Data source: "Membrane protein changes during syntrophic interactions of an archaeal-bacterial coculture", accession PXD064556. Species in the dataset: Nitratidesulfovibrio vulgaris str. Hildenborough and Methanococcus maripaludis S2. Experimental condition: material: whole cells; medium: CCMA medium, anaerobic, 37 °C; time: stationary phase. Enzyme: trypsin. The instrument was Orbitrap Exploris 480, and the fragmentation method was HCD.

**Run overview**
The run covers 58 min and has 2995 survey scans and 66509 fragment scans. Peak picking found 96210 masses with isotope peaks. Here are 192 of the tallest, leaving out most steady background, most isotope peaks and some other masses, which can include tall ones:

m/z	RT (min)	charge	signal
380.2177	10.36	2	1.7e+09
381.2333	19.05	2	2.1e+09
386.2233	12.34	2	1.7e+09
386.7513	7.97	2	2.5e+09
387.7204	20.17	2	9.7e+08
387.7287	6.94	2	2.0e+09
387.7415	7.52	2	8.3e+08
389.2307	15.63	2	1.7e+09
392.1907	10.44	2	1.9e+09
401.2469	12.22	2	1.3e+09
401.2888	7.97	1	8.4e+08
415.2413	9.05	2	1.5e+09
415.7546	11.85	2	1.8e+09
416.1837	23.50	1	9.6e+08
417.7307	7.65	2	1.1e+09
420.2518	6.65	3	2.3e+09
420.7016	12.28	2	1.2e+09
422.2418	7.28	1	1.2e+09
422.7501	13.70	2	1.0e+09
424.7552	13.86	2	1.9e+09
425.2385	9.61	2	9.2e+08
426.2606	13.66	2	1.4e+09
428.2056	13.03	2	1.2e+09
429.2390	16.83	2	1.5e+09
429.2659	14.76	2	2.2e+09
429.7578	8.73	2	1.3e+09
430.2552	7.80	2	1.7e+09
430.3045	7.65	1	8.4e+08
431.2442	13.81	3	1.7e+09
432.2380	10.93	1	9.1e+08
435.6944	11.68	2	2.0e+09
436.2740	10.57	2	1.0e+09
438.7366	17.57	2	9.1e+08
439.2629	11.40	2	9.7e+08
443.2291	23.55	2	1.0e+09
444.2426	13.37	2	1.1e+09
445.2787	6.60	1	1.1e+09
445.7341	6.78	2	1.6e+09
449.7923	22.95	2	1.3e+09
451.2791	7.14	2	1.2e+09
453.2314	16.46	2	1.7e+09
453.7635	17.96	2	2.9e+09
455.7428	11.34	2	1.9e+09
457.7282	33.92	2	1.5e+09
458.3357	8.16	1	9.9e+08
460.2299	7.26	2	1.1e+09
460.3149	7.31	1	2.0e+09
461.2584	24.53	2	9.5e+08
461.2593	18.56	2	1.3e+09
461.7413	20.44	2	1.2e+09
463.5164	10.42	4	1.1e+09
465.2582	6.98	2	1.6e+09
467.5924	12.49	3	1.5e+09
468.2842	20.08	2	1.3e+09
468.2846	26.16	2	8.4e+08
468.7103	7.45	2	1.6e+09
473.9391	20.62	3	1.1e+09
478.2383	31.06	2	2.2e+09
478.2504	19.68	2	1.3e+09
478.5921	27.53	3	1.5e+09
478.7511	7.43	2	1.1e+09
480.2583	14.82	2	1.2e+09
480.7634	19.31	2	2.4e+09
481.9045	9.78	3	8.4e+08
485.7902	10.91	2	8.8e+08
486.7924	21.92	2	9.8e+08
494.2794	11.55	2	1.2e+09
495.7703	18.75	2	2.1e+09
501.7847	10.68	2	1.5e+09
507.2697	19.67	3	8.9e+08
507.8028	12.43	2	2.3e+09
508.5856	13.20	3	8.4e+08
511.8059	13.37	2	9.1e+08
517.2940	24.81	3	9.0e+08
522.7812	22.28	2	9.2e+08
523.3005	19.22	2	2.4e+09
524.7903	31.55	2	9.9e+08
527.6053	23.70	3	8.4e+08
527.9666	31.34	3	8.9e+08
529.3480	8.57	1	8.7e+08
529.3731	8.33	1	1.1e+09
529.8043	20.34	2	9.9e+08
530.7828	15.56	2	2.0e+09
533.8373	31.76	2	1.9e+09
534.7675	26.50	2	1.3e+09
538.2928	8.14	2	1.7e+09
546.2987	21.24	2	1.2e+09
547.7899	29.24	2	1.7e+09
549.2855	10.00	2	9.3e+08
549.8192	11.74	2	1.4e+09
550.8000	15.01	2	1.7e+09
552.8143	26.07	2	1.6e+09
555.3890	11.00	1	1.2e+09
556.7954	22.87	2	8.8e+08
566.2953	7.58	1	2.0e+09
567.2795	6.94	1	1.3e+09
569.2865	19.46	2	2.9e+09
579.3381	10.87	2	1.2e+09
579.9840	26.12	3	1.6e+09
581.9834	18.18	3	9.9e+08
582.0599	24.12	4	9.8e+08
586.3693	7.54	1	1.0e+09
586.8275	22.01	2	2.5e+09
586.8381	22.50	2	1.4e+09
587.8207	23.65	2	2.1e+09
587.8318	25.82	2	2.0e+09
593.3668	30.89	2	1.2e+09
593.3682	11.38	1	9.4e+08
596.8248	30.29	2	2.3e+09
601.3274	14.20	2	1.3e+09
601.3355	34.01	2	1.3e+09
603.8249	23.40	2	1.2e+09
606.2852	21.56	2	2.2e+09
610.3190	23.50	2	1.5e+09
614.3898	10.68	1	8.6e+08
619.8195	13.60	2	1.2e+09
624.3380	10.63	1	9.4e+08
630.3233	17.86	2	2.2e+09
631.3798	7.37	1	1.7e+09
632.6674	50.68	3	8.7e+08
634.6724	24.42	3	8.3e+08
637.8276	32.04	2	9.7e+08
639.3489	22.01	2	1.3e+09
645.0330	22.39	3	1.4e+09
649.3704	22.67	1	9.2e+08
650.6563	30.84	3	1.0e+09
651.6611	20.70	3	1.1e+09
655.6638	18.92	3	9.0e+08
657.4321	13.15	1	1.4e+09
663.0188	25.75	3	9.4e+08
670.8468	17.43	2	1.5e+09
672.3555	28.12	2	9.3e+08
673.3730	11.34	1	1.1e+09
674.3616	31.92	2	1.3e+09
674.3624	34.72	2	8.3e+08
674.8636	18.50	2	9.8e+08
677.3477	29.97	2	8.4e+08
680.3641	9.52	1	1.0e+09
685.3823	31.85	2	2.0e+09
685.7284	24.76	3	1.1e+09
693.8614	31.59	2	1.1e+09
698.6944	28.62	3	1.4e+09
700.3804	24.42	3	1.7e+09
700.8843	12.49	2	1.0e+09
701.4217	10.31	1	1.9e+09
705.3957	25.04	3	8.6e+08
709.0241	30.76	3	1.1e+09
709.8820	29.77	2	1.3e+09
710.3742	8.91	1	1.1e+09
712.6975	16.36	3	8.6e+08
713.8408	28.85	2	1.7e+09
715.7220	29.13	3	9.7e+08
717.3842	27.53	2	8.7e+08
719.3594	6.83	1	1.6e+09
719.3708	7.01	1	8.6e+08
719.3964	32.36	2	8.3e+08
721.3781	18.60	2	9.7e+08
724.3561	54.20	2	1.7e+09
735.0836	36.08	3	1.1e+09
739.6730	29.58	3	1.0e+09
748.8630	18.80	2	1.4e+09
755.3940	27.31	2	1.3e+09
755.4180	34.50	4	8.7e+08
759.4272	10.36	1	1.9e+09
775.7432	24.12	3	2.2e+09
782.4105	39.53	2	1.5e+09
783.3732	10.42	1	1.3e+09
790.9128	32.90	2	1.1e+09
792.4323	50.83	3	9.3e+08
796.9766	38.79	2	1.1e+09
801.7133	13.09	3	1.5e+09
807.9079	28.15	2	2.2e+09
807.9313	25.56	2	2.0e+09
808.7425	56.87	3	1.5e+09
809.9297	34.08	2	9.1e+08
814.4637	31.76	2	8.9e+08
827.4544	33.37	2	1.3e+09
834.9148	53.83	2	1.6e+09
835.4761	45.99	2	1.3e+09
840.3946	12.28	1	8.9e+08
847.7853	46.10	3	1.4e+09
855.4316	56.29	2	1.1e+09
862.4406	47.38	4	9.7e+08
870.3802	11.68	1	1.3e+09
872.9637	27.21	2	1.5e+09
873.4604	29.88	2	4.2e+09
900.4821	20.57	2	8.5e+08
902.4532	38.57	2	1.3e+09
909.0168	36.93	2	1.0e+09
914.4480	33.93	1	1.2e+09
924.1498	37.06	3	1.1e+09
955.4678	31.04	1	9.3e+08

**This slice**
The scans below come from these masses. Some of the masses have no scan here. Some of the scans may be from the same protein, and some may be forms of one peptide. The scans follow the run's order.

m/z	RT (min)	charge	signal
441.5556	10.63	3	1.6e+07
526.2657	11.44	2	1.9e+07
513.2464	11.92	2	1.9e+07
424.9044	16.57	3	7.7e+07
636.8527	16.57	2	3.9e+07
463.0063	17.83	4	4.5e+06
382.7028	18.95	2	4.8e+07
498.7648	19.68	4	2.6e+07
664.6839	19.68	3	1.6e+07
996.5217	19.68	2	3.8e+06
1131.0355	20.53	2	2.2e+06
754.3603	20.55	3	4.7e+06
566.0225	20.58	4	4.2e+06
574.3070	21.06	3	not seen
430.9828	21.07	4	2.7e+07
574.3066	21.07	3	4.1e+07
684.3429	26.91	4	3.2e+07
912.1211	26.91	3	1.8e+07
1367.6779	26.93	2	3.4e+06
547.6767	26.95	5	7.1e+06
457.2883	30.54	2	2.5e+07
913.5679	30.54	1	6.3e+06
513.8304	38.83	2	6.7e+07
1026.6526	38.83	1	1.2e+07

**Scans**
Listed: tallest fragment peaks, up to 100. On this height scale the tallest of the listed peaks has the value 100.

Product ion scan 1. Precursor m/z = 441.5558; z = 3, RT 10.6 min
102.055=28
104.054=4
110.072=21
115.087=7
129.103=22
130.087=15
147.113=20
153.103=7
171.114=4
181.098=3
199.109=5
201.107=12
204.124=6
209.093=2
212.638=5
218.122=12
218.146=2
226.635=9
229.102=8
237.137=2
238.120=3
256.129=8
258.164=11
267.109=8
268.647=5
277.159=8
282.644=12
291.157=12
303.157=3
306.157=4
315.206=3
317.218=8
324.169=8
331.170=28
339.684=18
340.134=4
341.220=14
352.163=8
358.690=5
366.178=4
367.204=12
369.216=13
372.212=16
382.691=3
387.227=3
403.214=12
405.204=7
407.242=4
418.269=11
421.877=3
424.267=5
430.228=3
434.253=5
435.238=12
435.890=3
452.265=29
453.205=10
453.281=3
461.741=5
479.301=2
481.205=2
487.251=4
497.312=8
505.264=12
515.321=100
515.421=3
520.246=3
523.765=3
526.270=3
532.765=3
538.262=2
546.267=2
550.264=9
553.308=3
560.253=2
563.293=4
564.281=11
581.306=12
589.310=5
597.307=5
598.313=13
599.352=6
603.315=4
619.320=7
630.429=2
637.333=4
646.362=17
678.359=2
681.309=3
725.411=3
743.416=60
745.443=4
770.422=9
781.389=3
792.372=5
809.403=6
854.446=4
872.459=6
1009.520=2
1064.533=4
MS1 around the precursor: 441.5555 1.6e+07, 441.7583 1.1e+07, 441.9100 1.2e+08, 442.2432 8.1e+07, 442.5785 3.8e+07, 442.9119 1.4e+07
Annotated peaks: 181.098 (y3++), 603.315 (y5), 461.741 (y7++), 526.270 (y8++), 403.214 (y9+++), 546.267 (b8++), 352.163 (b5-NH3++), 435.890 (p-NH3+++), 102.055 (imm. E)
Shortlist: {"DREYRLEEGR": 0.40}
Source protein: Uncharacterized protein (DVU_3117, Q726J0, Nitratidesulfovibrio vulgaris), if the peptide is right
Looks chimeric with: KSVHEPMPTGIK/3 at m/z 441.91, with 147.113 (y1), 315.206 (b3), 418.269 (y4), 452.265 (b4), 809.403 (b7), 1009.520 (y9), 1064.533 (b10)

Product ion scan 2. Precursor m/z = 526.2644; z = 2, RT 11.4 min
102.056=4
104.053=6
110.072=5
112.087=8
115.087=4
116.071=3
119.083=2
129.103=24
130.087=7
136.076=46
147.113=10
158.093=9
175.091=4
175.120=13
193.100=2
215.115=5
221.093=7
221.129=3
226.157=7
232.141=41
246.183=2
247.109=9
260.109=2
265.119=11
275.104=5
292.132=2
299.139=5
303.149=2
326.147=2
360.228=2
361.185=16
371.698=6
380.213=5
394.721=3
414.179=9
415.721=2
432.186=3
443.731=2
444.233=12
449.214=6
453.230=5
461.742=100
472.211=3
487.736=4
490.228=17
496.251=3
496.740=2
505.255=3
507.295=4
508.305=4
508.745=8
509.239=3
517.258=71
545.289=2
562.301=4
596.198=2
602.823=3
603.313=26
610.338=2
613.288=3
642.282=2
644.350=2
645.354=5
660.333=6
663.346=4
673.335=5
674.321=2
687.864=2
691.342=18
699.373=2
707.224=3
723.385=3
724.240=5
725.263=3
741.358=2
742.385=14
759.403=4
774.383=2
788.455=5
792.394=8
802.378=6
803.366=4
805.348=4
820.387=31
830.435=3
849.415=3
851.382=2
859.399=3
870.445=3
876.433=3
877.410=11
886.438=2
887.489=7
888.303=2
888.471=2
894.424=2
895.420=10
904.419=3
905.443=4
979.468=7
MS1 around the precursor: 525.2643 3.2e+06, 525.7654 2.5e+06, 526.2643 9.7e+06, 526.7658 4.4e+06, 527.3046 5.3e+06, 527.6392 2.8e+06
Annotated peaks: 175.120 (y1), 232.141 (y2), 361.185 (y3), 490.228 (y4), 603.313 (y5), 380.213 (y6++), 461.742 (y7++), 449.214 (b3), 562.301 (b4), 691.342 (b5), 820.387 (b6), 877.410 (b7), 158.093 (y1-NH3), 215.115 (y2-NH3), 742.385 (y6-NH3), 371.698 (y6-NH3++), 905.443 (y7-NH3), 453.230 (y7-NH3++), 275.104 (b2-H2O), 432.186 (b3-NH3), 673.335 (b5-H2O), 674.321 (b5-NH3), 802.378 (b6-H2O), 803.366 (b6-NH3), 859.399 (b7-H2O), 102.056 (a1), 265.119 (a2), 663.346 (a5), 792.394 (a6), 849.415 (a7), 517.258 (p-H2O++), 112.087 (imm. R-NH3), 136.076 (imm. Y)
Shortlist: {"EYRLEEGR": 0.99}
Source protein: Uncharacterized protein (DVU_3117, Q726J0, Nitratidesulfovibrio vulgaris)
Looks chimeric with: YGANHFNVK/2 at m/z 525.26, with 147.113 (y1), 221.093 (b2), 246.183 (y2), 292.132 (b3), 360.228 (y3), 507.295 (y4), 644.350 (y5)

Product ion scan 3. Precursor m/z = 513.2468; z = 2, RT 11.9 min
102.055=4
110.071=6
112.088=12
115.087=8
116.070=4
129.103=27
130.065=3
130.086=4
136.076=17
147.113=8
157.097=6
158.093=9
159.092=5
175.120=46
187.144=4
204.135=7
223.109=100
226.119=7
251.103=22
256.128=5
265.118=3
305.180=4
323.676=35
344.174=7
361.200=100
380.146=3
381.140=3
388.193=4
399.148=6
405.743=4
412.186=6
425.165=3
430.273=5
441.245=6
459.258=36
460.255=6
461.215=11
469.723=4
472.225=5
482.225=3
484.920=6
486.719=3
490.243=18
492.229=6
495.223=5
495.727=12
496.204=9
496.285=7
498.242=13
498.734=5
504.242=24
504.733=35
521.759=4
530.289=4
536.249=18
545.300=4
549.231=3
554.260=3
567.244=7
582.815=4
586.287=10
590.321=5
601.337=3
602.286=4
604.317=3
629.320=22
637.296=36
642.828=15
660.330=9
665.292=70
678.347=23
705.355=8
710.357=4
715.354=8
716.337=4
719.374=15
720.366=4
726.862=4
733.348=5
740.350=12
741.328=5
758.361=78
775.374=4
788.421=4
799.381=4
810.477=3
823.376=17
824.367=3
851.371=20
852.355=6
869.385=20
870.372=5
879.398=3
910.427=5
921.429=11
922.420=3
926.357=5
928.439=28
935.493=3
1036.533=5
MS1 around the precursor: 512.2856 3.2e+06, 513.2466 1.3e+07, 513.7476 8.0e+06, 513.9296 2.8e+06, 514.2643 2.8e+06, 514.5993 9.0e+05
Annotated peaks: 175.120 (y1), 361.200 (y2), 490.243 (y3), 323.676 (y4++), 388.193 (y5++), 251.103 (b2), 380.146 (b3), 536.249 (b4), 665.292 (b5), 851.371 (b6), 158.093 (y1-NH3), 344.174 (y2-NH3), 629.320 (y4-NH3), 758.361 (y5-NH3), 921.429 (y6-NH3), 461.215 (y6-NH3++), 223.109 (a2), 637.296 (a5), 823.376 (a6), 504.242 (p-H2O++), 504.733 (p-NH3++), 102.055 (imm. E), 112.088 (imm. R-NH3), 136.076 (imm. Y), 159.092 (imm. W)
Shortlist: {"SYEREWR": 0.99}
Source protein: Uncharacterized protein (DVU_3117, Q726J0, Nitratidesulfovibrio vulgaris)

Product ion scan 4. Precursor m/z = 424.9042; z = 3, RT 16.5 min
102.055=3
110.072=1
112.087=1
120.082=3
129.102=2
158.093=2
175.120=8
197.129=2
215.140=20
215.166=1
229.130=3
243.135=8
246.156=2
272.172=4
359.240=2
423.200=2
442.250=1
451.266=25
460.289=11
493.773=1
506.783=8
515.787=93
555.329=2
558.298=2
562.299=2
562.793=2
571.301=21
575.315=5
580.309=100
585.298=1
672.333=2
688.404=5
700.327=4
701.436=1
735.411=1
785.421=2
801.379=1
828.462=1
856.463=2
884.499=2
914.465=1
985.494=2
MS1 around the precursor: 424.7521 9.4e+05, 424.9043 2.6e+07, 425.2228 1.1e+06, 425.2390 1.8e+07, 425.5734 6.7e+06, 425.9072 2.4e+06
Annotated peaks: 175.120 (y1), 246.156 (y2), 359.240 (y3), 460.289 (y4), 575.315 (y5), 688.404 (y6), 451.266 (y8++), 515.787 (y9++), 580.309 (y10++), 243.135 (b2), 585.298 (b5), 914.465 (b8), 158.093 (y1-NH3), 229.130 (y2-NH3), 884.499 (y8-NH3), 506.783 (y9-H2O++), 571.301 (y10-H2O++), 215.140 (a2), 102.055 (imm. E), 112.087 (imm. R-NH3)
Shortlist: {"LEEGRIDTLAR": 0.99}
Source protein: Uncharacterized protein (DVU_3117, Q726J0, Nitratidesulfovibrio vulgaris)

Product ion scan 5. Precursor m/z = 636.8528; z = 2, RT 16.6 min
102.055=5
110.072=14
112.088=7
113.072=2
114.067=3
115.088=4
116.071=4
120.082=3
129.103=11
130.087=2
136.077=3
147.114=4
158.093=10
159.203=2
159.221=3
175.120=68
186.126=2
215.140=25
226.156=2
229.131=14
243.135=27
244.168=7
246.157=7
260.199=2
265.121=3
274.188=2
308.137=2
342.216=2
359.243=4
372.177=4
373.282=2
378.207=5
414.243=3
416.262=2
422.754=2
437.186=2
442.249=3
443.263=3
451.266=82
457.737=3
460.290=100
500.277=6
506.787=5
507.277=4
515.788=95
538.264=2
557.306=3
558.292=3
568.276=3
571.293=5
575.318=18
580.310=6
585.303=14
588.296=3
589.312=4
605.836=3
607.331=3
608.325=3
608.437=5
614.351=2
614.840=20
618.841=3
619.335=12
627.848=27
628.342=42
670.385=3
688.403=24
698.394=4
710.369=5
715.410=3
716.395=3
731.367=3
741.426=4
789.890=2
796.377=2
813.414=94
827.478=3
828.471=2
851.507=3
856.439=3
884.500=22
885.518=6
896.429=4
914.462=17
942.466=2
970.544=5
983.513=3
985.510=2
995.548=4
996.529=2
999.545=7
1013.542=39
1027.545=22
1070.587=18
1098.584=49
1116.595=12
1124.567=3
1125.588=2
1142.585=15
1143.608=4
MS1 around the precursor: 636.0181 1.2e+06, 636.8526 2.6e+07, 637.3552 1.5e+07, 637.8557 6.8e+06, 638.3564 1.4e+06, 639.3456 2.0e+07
Same neutral mass as scan 4, at another charge and at about the same time. Recurring here: that scan's y2, y3, y4, y5, y6, y8++, y9++ and y10++.
Annotated peaks: 175.120 (y1), 246.157 (y2), 359.243 (y3), 460.290 (y4), 575.318 (y5), 688.403 (y6), 422.754 (y7++), 451.266 (y8++), 515.788 (y9++), 580.310 (y10++), 243.135 (b2), 372.177 (b3), 585.303 (b5), 813.414 (b7), 914.462 (b8), 457.737 (b8++), 1027.545 (b9), 1098.584 (b10), 158.093 (y1-NH3), 229.131 (y2-NH3), 342.216 (y3-NH3), 443.263 (y4-NH3), 557.306 (y5-H2O), 558.292 (y5-NH3), 670.385 (y6-H2O), 827.478 (y7-NH3), 414.243 (y7-NH3++), 884.500 (y8-NH3), 1013.542 (y9-NH3), 506.787 (y9-H2O++), 507.277 (y9-NH3++), 1142.585 (y10-NH3), 568.276 (b5-NH3), 215.140 (a2), 1070.587 (a10), 627.848 (p-H2O++), 628.342 (p-NH3++), 102.055 (imm. E), 112.088 (imm. R-NH3)
Shortlist: {"LEEGRIDTLAR": 0.99}
Source protein: Uncharacterized protein (DVU_3117, Q726J0, Nitratidesulfovibrio vulgaris)

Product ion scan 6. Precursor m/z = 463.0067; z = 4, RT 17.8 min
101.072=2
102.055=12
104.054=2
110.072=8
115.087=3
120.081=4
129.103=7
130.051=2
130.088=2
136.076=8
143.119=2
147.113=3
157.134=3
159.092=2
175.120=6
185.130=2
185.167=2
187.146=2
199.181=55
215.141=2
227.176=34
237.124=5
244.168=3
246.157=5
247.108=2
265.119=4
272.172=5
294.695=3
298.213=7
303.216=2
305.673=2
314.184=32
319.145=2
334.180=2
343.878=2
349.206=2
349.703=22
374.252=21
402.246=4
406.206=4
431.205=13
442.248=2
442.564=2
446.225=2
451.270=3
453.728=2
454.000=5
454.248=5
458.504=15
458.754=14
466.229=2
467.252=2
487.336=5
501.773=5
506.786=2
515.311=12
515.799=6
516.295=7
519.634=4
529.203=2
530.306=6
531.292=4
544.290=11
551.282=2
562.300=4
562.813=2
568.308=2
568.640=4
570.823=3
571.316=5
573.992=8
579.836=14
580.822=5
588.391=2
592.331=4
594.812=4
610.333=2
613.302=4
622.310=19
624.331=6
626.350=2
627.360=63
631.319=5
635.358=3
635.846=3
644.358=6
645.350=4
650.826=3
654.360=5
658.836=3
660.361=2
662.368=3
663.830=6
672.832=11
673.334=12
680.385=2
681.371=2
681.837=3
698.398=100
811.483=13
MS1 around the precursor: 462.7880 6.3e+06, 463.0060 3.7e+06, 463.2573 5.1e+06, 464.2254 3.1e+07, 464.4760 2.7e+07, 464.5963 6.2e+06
Annotated peaks: 147.113 (y1), 303.216 (y2), 374.252 (y3), 487.336 (y4), 244.168 (y4++), 588.391 (y5), 294.695 (y5++), 515.311 (y9++), 343.878 (y9+++), 579.836 (y10++), 644.358 (y11++), 519.634 (y13+++), 573.992 (y14+++), 562.300 (b4), 631.319 (b10++), 681.837 (b11++), 568.308 (b14+++), 129.103 (y1-H2O), 130.088 (y1-NH3), 570.823 (y10-H2O++), 571.316 (y10-NH3++), 635.358 (y11-H2O++), 635.846 (y11-NH3++), 431.205 (b3-H2O), 544.290 (b4-H2O), 673.334 (b5-H2O), 622.310 (b10-H2O++), 672.832 (b11-H2O++), 102.055 (a1), 265.119 (a2), 458.504 (p-H2O++++), 458.754 (p-NH3++++), 136.076 (imm. Y), 568.640 (b14+++ isotope)
Shortlist: {"EYRLEEGRIDTLARK": 0.99}
Source protein: Uncharacterized protein (DVU_3117, Q726J0, Nitratidesulfovibrio vulgaris)
Looks chimeric with: IIAPQNLR/2 at m/z 462.79, with 175.120 (y1), 227.176 (b2), 298.213 (b3), 402.246 (y3), 530.306 (y4), 627.360 (y5), 698.398 (y6), 811.483 (y7)

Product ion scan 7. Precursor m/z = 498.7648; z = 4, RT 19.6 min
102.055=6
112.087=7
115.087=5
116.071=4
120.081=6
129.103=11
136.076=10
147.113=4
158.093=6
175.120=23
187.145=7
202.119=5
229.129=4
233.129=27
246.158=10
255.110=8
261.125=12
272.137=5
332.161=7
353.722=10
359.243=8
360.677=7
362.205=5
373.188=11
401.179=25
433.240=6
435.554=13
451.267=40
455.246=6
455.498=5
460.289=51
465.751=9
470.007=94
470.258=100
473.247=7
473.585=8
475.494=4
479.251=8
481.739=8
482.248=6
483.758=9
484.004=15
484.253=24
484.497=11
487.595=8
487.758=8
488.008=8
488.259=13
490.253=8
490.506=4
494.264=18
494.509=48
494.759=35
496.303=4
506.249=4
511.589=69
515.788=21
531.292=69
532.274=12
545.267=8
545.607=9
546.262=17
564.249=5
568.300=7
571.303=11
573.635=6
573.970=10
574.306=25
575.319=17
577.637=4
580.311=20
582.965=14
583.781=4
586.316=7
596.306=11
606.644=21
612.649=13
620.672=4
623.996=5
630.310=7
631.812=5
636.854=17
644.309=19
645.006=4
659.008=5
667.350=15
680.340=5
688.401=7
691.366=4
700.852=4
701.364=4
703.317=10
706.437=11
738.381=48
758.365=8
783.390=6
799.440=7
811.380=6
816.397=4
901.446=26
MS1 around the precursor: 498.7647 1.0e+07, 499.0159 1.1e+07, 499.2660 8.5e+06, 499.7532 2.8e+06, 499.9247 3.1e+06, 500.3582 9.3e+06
Against scan 5, this peptide measures about 719.34 Da heavier. Shared peaks include scan 5's y2, y3, y4, y5, y6, y8++, y9++ and y10++.
Annotated peaks: 175.120 (y1), 246.158 (y2), 359.243 (y3), 460.289 (y4), 575.319 (y5), 688.401 (y6), 451.267 (y8++), 515.788 (y9++), 580.311 (y10++), 636.854 (y11++), 531.292 (y13+++), 574.306 (y14+++), 470.007 (y15++++), 272.137 (b2), 401.179 (b3), 564.249 (b4), 360.677 (b5++), 481.739 (b7++), 546.262 (b8++), 435.554 (b10+++), 473.247 (b11+++), 511.589 (b12+++), 545.267 (b13+++), 582.965 (b14+++), 606.644 (b15+++), 158.093 (y1-NH3), 229.129 (y2-NH3), 571.303 (y10-H2O++), 255.110 (b2-NH3), 703.317 (b5-NH3), 816.397 (b6-NH3), 644.309 (b10-NH3++), 700.852 (b11-NH3++), 758.365 (b12-NH3++), 373.188 (a3), 494.264 (p-H2O++++), 494.509 (p-NH3++++), 102.055 (imm. E), 112.087 (imm. R-NH3), 136.076 (imm. Y), 470.258 (y15++++ isotope), 473.585 (b11+++ isotope), 494.759 (p-NH3++++ isotope), 545.607 (b13+++ isotope)
Shortlist: {"DREYRLEEGRIDTLAR": 0.99}
Source protein: Uncharacterized protein (DVU_3117, Q726J0, Nitratidesulfovibrio vulgaris)

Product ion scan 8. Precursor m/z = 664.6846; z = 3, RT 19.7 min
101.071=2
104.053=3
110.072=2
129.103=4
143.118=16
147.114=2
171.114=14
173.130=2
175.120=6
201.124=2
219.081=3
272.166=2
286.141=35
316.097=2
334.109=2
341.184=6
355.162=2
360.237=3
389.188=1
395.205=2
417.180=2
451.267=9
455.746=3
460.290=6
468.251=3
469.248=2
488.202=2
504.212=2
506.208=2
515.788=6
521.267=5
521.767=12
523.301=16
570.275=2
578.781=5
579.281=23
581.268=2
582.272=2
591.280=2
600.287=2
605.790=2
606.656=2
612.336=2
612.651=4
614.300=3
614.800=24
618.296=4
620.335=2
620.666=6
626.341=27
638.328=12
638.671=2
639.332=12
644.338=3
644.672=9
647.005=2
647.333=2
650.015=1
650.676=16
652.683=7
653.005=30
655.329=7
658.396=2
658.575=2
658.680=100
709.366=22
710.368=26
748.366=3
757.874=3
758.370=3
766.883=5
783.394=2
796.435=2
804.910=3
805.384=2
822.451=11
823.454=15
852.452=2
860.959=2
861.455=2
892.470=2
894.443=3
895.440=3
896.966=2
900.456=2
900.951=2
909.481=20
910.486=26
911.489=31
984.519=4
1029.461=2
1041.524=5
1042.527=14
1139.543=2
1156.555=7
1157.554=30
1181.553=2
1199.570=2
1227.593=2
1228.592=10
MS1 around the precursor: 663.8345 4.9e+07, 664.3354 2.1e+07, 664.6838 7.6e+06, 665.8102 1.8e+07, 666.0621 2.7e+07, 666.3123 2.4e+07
The same neutral mass as scan 7, in a different charge state and at about the same time. Shared peaks include that scan's y1, y4, y8++ and y9++.
Annotated peaks: 175.120 (y1), 460.290 (y4), 451.267 (y8++), 515.788 (y9++), 796.435 (y13++), 860.959 (y14++), 626.341 (y15+++), 709.366 (b11++), 766.883 (b12++), 852.452 (y14-NH3++), 757.874 (b12-H2O++), 758.370 (b12-NH3++), 900.456 (b15-H2O++), 900.951 (b15-NH3++), 658.680 (p-H2O+++), 861.455 (y14++ isotope)
Shortlist: {"DREYRLEEGRIDTLAR": 0.90}
Source protein: Uncharacterized protein (DVU_3117, Q726J0, Nitratidesulfovibrio vulgaris)
Looks chimeric with: VADMSLADYGRK/2 at m/z 663.33, with 147.114 (y1), 171.114 (b2), 286.141 (b3), 360.237 (y3), 417.180 (b4), 504.212 (b5), 523.301 (y4), 638.328 (y5), 822.451 (y7), 909.481 (y8)

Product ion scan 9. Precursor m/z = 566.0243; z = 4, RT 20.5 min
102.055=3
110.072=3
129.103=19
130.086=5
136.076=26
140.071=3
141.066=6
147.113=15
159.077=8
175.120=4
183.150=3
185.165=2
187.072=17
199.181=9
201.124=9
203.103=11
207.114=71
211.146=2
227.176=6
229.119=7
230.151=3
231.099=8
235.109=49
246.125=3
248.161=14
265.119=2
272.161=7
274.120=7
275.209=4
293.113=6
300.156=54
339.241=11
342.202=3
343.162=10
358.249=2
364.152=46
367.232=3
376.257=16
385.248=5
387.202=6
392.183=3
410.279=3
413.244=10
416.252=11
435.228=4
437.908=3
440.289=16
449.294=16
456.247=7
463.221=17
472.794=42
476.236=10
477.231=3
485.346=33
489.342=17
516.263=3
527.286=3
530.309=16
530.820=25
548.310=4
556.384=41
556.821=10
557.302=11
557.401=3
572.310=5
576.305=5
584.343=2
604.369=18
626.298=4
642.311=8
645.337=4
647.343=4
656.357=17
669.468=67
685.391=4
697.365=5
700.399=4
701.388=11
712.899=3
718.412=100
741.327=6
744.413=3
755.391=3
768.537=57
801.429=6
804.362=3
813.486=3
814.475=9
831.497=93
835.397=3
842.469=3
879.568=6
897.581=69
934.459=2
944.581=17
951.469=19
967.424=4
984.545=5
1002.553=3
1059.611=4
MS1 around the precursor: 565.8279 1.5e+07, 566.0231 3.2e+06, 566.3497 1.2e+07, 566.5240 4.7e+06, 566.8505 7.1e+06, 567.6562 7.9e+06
Annotated peaks: 175.120 (y1), 626.298 (y5), 741.327 (y6), 951.469 (y8), 476.236 (y8++), 231.099 (b2), 203.103 (a2), 102.055 (imm. E), 110.072 (imm. H), 136.076 (imm. Y)
Shortlist: {"TENPTHPEQYLPIDQHADR": 0.90}
Source protein: DNA-binding protein, putative (DVU_0682, Q72E96, Nitratidesulfovibrio vulgaris)
Looks chimeric with: ADILNDIKTK/2 at m/z 565.83, with 147.113 (y1), 187.072 (b2), 248.161 (y2), 300.156 (b3), 376.257 (y3), 489.342 (y4), 527.286 (b5), 604.369 (y5), 642.311 (b6), 718.412 (y6), 755.391 (b7), 831.497 (y7), 944.581 (y8), 984.545 (b9), 1059.611 (y9)

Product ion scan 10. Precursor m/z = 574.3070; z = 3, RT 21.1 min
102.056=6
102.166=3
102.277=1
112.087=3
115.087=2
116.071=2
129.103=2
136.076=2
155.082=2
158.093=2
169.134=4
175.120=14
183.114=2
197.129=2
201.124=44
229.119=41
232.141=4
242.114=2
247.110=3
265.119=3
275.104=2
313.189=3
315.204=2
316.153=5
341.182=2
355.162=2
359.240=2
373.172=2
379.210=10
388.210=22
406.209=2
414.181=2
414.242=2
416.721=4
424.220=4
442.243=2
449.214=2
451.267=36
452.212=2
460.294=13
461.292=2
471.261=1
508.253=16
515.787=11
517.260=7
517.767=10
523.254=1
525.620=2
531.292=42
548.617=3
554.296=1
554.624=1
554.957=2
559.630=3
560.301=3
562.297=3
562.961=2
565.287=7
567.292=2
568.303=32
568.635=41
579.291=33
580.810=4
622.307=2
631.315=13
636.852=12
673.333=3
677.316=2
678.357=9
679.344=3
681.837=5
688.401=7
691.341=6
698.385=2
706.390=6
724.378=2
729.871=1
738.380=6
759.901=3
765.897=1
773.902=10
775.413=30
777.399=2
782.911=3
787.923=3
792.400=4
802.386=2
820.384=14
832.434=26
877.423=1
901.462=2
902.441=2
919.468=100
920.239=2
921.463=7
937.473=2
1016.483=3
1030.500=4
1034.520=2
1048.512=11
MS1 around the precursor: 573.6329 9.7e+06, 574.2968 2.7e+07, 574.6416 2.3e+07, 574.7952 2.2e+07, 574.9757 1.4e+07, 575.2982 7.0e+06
Against scan 6, this peptide measures about 128.10 Da lighter. Recurring here: that scan's b4, b10++ and b11++. Shifted by that mass, divided by the ion's charge: that scan's y2 to 175.120 (y1 here), y4 to 359.240 (y3 here), y5 to 460.294 (y4 here), y9++ to 451.267 (y8++ here), y10++ to 515.787 (y9++ here).
Annotated peaks: 175.120 (y1), 359.240 (y3), 460.294 (y4), 688.401 (y6), 451.267 (y8++), 515.787 (y9++), 636.852 (y11++), 531.292 (y13+++), 449.214 (b3), 562.297 (b4), 691.341 (b5), 820.384 (b6), 517.260 (b8++), 631.315 (b10++), 681.837 (b11++), 738.380 (b12++), 773.902 (b13++), 158.093 (y1-NH3), 414.242 (y7-NH3++), 706.390 (y12-NH3++), 787.923 (y13-NH3++), 275.104 (b2-H2O), 673.333 (b5-H2O), 802.386 (b6-H2O), 1016.483 (b8-NH3), 508.253 (b8-H2O++), 565.287 (b9-NH3++), 622.307 (b10-H2O++), 729.871 (b12-NH3++), 102.056 (a1), 265.119 (a2), 568.303 (p-H2O+++), 568.635 (p-NH3+++), 442.243 (internal-GRID), 112.087 (imm. R-NH3), 136.076 (imm. Y)
Shortlist: {"EYRLEEGRIDTLAR": 0.99}
Source protein: Uncharacterized protein (DVU_3117, Q726J0, Nitratidesulfovibrio vulgaris)
Looks chimeric with: VESGPVAEFGR/2 at m/z 574.30, with 229.119 (b2), 232.141 (y2), 316.153 (b3), 373.172 (b4), 379.210 (y3), 579.291 (y5), 678.357 (y6), 775.413 (y7), 832.434 (y8), 919.468 (y9), 1048.512 (y10)

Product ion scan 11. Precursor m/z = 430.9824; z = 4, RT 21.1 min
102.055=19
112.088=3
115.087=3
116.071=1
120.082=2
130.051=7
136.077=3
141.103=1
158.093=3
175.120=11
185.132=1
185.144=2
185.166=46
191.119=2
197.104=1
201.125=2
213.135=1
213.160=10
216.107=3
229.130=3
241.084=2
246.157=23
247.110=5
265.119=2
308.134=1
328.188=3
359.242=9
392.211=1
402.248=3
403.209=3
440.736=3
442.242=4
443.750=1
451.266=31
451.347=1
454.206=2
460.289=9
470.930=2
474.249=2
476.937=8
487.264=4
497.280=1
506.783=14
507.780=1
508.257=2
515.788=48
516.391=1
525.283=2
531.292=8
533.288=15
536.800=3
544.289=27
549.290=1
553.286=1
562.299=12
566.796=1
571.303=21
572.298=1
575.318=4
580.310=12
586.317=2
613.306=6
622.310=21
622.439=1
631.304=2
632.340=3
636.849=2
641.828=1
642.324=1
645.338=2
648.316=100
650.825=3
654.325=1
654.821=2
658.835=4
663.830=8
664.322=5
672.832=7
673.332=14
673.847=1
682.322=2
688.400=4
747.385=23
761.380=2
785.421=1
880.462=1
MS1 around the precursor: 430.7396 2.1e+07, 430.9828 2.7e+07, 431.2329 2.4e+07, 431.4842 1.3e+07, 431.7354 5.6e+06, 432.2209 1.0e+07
Same neutral mass as scan 10, at another charge and at about the same time. Shared peaks include that scan's y1, y3, y4, y6, y8++, y9++, y11++ and y13+++.
Annotated peaks: 175.120 (y1), 246.157 (y2), 359.242 (y3), 460.289 (y4), 575.318 (y5), 688.400 (y6), 451.266 (y8++), 515.788 (y9++), 580.310 (y10++), 636.849 (y11++), 476.937 (y12+++), 531.292 (y13+++), 562.299 (b4), 158.093 (y1-NH3), 229.130 (y2-NH3), 506.783 (y9-H2O++), 571.303 (y10-H2O++), 216.107 (b3-H2O++), 544.289 (b4-H2O), 673.332 (b5-H2O), 508.257 (b8-H2O++), 622.310 (b10-H2O++), 672.832 (b11-H2O++), 102.055 (a1), 265.119 (a2), 442.242 (internal-GRID), 112.088 (imm. R-NH3), 136.077 (imm. Y)
Shortlist: {"EYRLEEGRIDTLAR": 0.99}
Source protein: Uncharacterized protein (DVU_3117, Q726J0, Nitratidesulfovibrio vulgaris)

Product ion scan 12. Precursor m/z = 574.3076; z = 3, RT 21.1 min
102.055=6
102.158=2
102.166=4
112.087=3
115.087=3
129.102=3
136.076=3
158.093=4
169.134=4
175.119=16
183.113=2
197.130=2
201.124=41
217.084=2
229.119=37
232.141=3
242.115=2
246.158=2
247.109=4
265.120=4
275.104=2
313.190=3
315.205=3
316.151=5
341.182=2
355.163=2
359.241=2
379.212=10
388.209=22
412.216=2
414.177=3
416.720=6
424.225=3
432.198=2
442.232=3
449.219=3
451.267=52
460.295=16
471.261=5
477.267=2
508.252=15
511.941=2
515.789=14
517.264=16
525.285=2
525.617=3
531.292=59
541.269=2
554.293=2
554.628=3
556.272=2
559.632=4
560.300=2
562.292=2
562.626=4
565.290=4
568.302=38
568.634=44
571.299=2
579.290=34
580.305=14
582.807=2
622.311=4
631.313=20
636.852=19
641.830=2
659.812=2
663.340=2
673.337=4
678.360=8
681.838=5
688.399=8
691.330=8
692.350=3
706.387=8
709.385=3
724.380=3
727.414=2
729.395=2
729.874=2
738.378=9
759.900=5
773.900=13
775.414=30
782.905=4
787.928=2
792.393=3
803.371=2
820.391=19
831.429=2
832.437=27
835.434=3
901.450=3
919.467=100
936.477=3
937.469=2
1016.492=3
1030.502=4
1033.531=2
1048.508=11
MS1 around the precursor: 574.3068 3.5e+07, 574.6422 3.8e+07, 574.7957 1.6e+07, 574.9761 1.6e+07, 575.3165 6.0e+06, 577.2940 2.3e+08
Same neutral mass as scan 11, in a different charge state and at about the same time. Recurring here: scan 11's y3, y4, y6, y8++, y9++, y10++, y11++ and y13+++.
Annotated peaks: 175.119 (y1), 246.158 (y2), 359.241 (y3), 460.295 (y4), 688.399 (y6), 451.267 (y8++), 515.789 (y9++), 580.305 (y10++), 636.852 (y11++), 531.292 (y13+++), 449.219 (b3), 562.292 (b4), 691.330 (b5), 820.391 (b6), 517.264 (b8++), 631.313 (b10++), 681.838 (b11++), 738.378 (b12++), 773.900 (b13++), 158.093 (y1-NH3), 571.299 (y10-H2O++), 706.387 (y12-NH3++), 787.928 (y13-NH3++), 275.104 (b2-H2O), 673.337 (b5-H2O), 803.371 (b6-NH3), 1016.492 (b8-NH3), 508.252 (b8-H2O++), 565.290 (b9-NH3++), 622.311 (b10-H2O++), 729.874 (b12-NH3++), 102.055 (a1), 265.120 (a2), 792.393 (a6), 568.302 (p-H2O+++), 568.634 (p-NH3+++), 217.084 (internal-DT), 112.087 (imm. R-NH3), 136.076 (imm. Y)
Shortlist: {"EYRLEEGRIDTLAR": 0.99}
Source protein: Uncharacterized protein (DVU_3117, Q726J0, Nitratidesulfovibrio vulgaris)
Looks chimeric with: VESGPVAEFGR/2 at m/z 574.30, with 229.119 (b2), 232.141 (y2), 316.151 (b3), 379.212 (y3), 579.290 (y5), 678.360 (y6), 775.414 (y7), 832.437 (y8), 919.467 (y9), 1048.508 (y10)

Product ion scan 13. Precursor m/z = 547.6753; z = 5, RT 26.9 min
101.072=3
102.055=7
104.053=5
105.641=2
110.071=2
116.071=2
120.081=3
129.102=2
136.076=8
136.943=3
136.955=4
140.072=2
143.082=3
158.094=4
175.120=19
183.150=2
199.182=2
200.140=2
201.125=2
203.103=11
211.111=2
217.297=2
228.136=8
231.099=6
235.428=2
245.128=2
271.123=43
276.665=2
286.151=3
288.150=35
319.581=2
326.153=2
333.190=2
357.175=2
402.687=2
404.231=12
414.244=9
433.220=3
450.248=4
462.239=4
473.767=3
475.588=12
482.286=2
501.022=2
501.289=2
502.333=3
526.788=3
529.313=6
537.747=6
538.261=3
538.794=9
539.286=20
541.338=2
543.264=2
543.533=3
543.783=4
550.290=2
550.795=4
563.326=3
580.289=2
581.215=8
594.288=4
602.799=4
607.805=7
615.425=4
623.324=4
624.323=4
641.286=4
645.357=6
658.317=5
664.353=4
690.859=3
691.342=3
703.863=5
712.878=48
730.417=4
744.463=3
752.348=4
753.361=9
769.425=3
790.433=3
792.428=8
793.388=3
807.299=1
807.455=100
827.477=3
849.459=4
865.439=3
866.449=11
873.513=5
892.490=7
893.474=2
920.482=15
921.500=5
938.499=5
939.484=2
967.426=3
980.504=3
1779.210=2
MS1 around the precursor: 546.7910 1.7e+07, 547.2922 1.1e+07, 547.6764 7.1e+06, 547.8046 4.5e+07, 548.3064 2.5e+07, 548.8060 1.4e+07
Against scan 9, this peptide measures about 473.27 Da heavier. The peaks in common include scan 9's b2 and y1. Moved by the same mass, divided by the ion's charge: that scan's y8++ to 712.878 (y12++ here).
Annotated peaks: 175.120 (y1), 550.290 (y9++), 607.805 (y10++), 664.353 (y11++), 712.878 (y12++), 475.588 (y12+++), 769.425 (y13++), 231.099 (b2), 158.094 (y1-NH3), 203.103 (a2), 433.220 (internal-PTHP), 101.072 (imm. Q), 102.055 (imm. E), 110.071 (imm. H), 120.081 (imm. F), 136.076 (imm. Y)
Shortlist: {"TENPTHPEQYLPIDQHADRIFGR": 0.90}
Source protein: DNA-binding protein, putative (DVU_0682, Q72E96, Nitratidesulfovibrio vulgaris)
Looks chimeric with: MRPFIFGAR/2 at m/z 547.80, with 288.150 (b2), 450.248 (y4), 645.357 (b5), 792.428 (b6), 807.455 (y7), 920.482 (b8)

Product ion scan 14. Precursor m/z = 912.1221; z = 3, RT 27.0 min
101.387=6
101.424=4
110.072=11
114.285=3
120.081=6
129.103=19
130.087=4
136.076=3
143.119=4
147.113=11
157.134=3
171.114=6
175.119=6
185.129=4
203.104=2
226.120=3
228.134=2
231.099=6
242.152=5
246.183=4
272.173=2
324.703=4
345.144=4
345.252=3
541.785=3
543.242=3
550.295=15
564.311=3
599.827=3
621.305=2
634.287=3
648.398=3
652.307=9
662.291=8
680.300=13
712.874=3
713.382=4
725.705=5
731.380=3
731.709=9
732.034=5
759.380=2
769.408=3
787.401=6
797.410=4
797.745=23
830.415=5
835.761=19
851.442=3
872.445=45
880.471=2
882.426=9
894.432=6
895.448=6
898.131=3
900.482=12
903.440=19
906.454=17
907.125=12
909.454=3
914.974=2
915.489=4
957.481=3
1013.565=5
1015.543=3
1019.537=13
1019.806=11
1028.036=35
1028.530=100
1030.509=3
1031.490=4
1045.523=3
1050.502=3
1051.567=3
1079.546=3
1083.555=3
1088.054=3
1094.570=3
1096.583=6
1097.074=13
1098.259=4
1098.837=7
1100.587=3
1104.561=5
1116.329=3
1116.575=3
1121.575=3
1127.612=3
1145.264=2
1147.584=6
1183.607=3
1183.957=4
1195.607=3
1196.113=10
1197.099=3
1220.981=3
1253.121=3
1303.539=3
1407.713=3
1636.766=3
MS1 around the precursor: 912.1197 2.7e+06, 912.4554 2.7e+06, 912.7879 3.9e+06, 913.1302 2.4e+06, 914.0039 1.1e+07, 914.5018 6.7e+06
Same neutral mass as scan 13, in a different charge state and at about the same time. Recurring here: scan 13's b2, y1, y9++, y12++ and y13++.
Annotated peaks: 175.119 (y1), 648.398 (y5), 324.703 (y5++), 550.295 (y9++), 712.874 (y12++), 769.408 (y13++), 914.974 (y15++), 1028.036 (y17++), 1195.607 (y20++), 797.410 (y20+++), 231.099 (b2), 345.144 (b3), 543.242 (b5), 680.300 (b6), 882.426 (b15++), 541.785 (y9-NH3++), 1407.713 (y12-NH3), 1088.054 (y18-NH3++), 662.291 (b6-H2O), 203.104 (a2), 652.307 (a6), 906.454 (p-NH3+++), 110.072 (imm. H), 120.081 (imm. F), 136.076 (imm. Y), 713.382 (y12++ isotope)
Shortlist: {"TENPTHPEQYLPIDQHADRIFGR": 0.99}
Source protein: DNA-binding protein, putative (DVU_0682, Q72E96, Nitratidesulfovibrio vulgaris)

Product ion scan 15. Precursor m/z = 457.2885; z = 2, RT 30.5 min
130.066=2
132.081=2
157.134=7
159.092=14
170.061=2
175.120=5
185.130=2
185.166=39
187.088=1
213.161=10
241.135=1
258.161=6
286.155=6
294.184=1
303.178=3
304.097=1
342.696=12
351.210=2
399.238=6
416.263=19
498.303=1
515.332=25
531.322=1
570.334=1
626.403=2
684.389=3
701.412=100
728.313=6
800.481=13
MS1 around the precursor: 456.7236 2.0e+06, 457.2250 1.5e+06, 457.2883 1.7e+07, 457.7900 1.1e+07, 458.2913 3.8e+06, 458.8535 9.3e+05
Annotated peaks: 175.120 (y1), 303.178 (y2), 416.263 (y3), 515.332 (y4), 701.412 (y5), 351.210 (y5++), 800.481 (y6), 213.161 (b2), 399.238 (b3), 286.155 (y2-NH3), 684.389 (y5-NH3), 342.696 (y5-NH3++), 185.166 (a2), 159.092 (imm. W)
Shortlist: {"IVWVLQR": 0.99}
Source protein: DNA-binding protein, putative (DVU_0682, Q72E96, Nitratidesulfovibrio vulgaris)

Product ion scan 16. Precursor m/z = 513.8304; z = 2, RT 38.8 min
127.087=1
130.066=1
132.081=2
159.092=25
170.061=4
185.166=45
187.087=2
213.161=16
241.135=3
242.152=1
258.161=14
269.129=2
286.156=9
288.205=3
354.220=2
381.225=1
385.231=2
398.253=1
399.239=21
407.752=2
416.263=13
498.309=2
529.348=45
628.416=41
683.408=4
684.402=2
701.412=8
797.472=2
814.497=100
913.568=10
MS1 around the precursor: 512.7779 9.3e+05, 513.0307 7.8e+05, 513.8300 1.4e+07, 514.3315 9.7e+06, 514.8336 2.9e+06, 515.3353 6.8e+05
Relative to scan 15, this peptide measures about 113.08 Da heavier. The peaks in common include that scan's b2 and b3. Moved by the same mass: scan 15's y1 to 288.205 (y2 here), y2 to 416.263 (y3 here), y3 to 529.348 (y4 here), y4 to 628.416 (y5 here), y5 to 814.497 (y6 here).
Annotated peaks: 288.205 (y2), 416.263 (y3), 529.348 (y4), 628.416 (y5), 814.497 (y6), 407.752 (y6++), 913.568 (y7), 213.161 (b2), 399.239 (b3), 498.309 (b4), 398.253 (y3-H2O), 797.472 (y6-NH3), 185.166 (a2), 242.152 (internal-LQ), 258.161 (internal-VW-CO), 286.156 (internal-VW), 159.092 (imm. W)
Shortlist: {"IVWVLQRI": 0.99}
Source protein: DNA-binding protein, putative (DVU_0682, Q72E96, Nitratidesulfovibrio vulgaris)

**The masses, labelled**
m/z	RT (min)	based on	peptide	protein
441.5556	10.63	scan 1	DREYRLEEGR (only a guess)	Uncharacterized protein (Q726J0), if the peptide is right
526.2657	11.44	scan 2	EYRLEEGR	Uncharacterized protein (Q726J0)
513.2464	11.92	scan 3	SYEREWR	Uncharacterized protein (Q726J0)
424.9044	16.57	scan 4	LEEGRIDTLAR	Uncharacterized protein (Q726J0)
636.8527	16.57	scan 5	LEEGRIDTLAR	Uncharacterized protein (Q726J0)
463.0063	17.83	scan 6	EYRLEEGRIDTLARK	Uncharacterized protein (Q726J0)
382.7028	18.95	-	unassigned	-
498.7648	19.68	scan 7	DREYRLEEGRIDTLAR	Uncharacterized protein (Q726J0)
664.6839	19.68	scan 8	DREYRLEEGRIDTLAR	Uncharacterized protein (Q726J0)
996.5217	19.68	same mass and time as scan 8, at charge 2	DREYRLEEGRIDTLAR	Uncharacterized protein (Q726J0)
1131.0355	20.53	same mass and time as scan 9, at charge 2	TENPTHPEQYLPIDQHADR	DNA-binding protein, putative (Q72E96)
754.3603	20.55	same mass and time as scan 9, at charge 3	TENPTHPEQYLPIDQHADR	DNA-binding protein, putative (Q72E96)
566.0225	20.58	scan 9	TENPTHPEQYLPIDQHADR	DNA-binding protein, putative (Q72E96)
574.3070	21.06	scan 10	EYRLEEGRIDTLAR	Uncharacterized protein (Q726J0)
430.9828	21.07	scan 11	EYRLEEGRIDTLAR	Uncharacterized protein (Q726J0)
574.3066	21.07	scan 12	EYRLEEGRIDTLAR	Uncharacterized protein (Q726J0)
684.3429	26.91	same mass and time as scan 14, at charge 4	TENPTHPEQYLPIDQHADRIFGR	DNA-binding protein, putative (Q72E96)
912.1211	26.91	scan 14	TENPTHPEQYLPIDQHADRIFGR	DNA-binding protein, putative (Q72E96)
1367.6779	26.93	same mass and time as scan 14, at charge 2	TENPTHPEQYLPIDQHADRIFGR	DNA-binding protein, putative (Q72E96)
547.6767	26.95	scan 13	TENPTHPEQYLPIDQHADRIFGR	DNA-binding protein, putative (Q72E96)
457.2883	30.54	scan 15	IVWVLQR	DNA-binding protein, putative (Q72E96)
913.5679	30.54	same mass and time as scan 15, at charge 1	IVWVLQR	DNA-binding protein, putative (Q72E96)
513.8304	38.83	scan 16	IVWVLQRI	DNA-binding protein, putative (Q72E96)
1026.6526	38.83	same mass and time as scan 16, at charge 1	IVWVLQRI	DNA-binding protein, putative (Q72E96)

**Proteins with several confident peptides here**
- Scans 2, 3, 4, 5, 6, 7, 8, 10, 11 and 12: 6 peptides of Uncharacterized protein (DVU_3117, Q726J0, Nitratidesulfovibrio vulgaris). These scans cover residues 71-94 of its 194 residues. Scan 1 may belong here too.
- Scans 9, 13, 14, 15 and 16: 4 peptides of DNA-binding protein, putative (DVU_0682, Q72E96, Nitratidesulfovibrio vulgaris). These scans cover residues 232-262 of its 262 residues.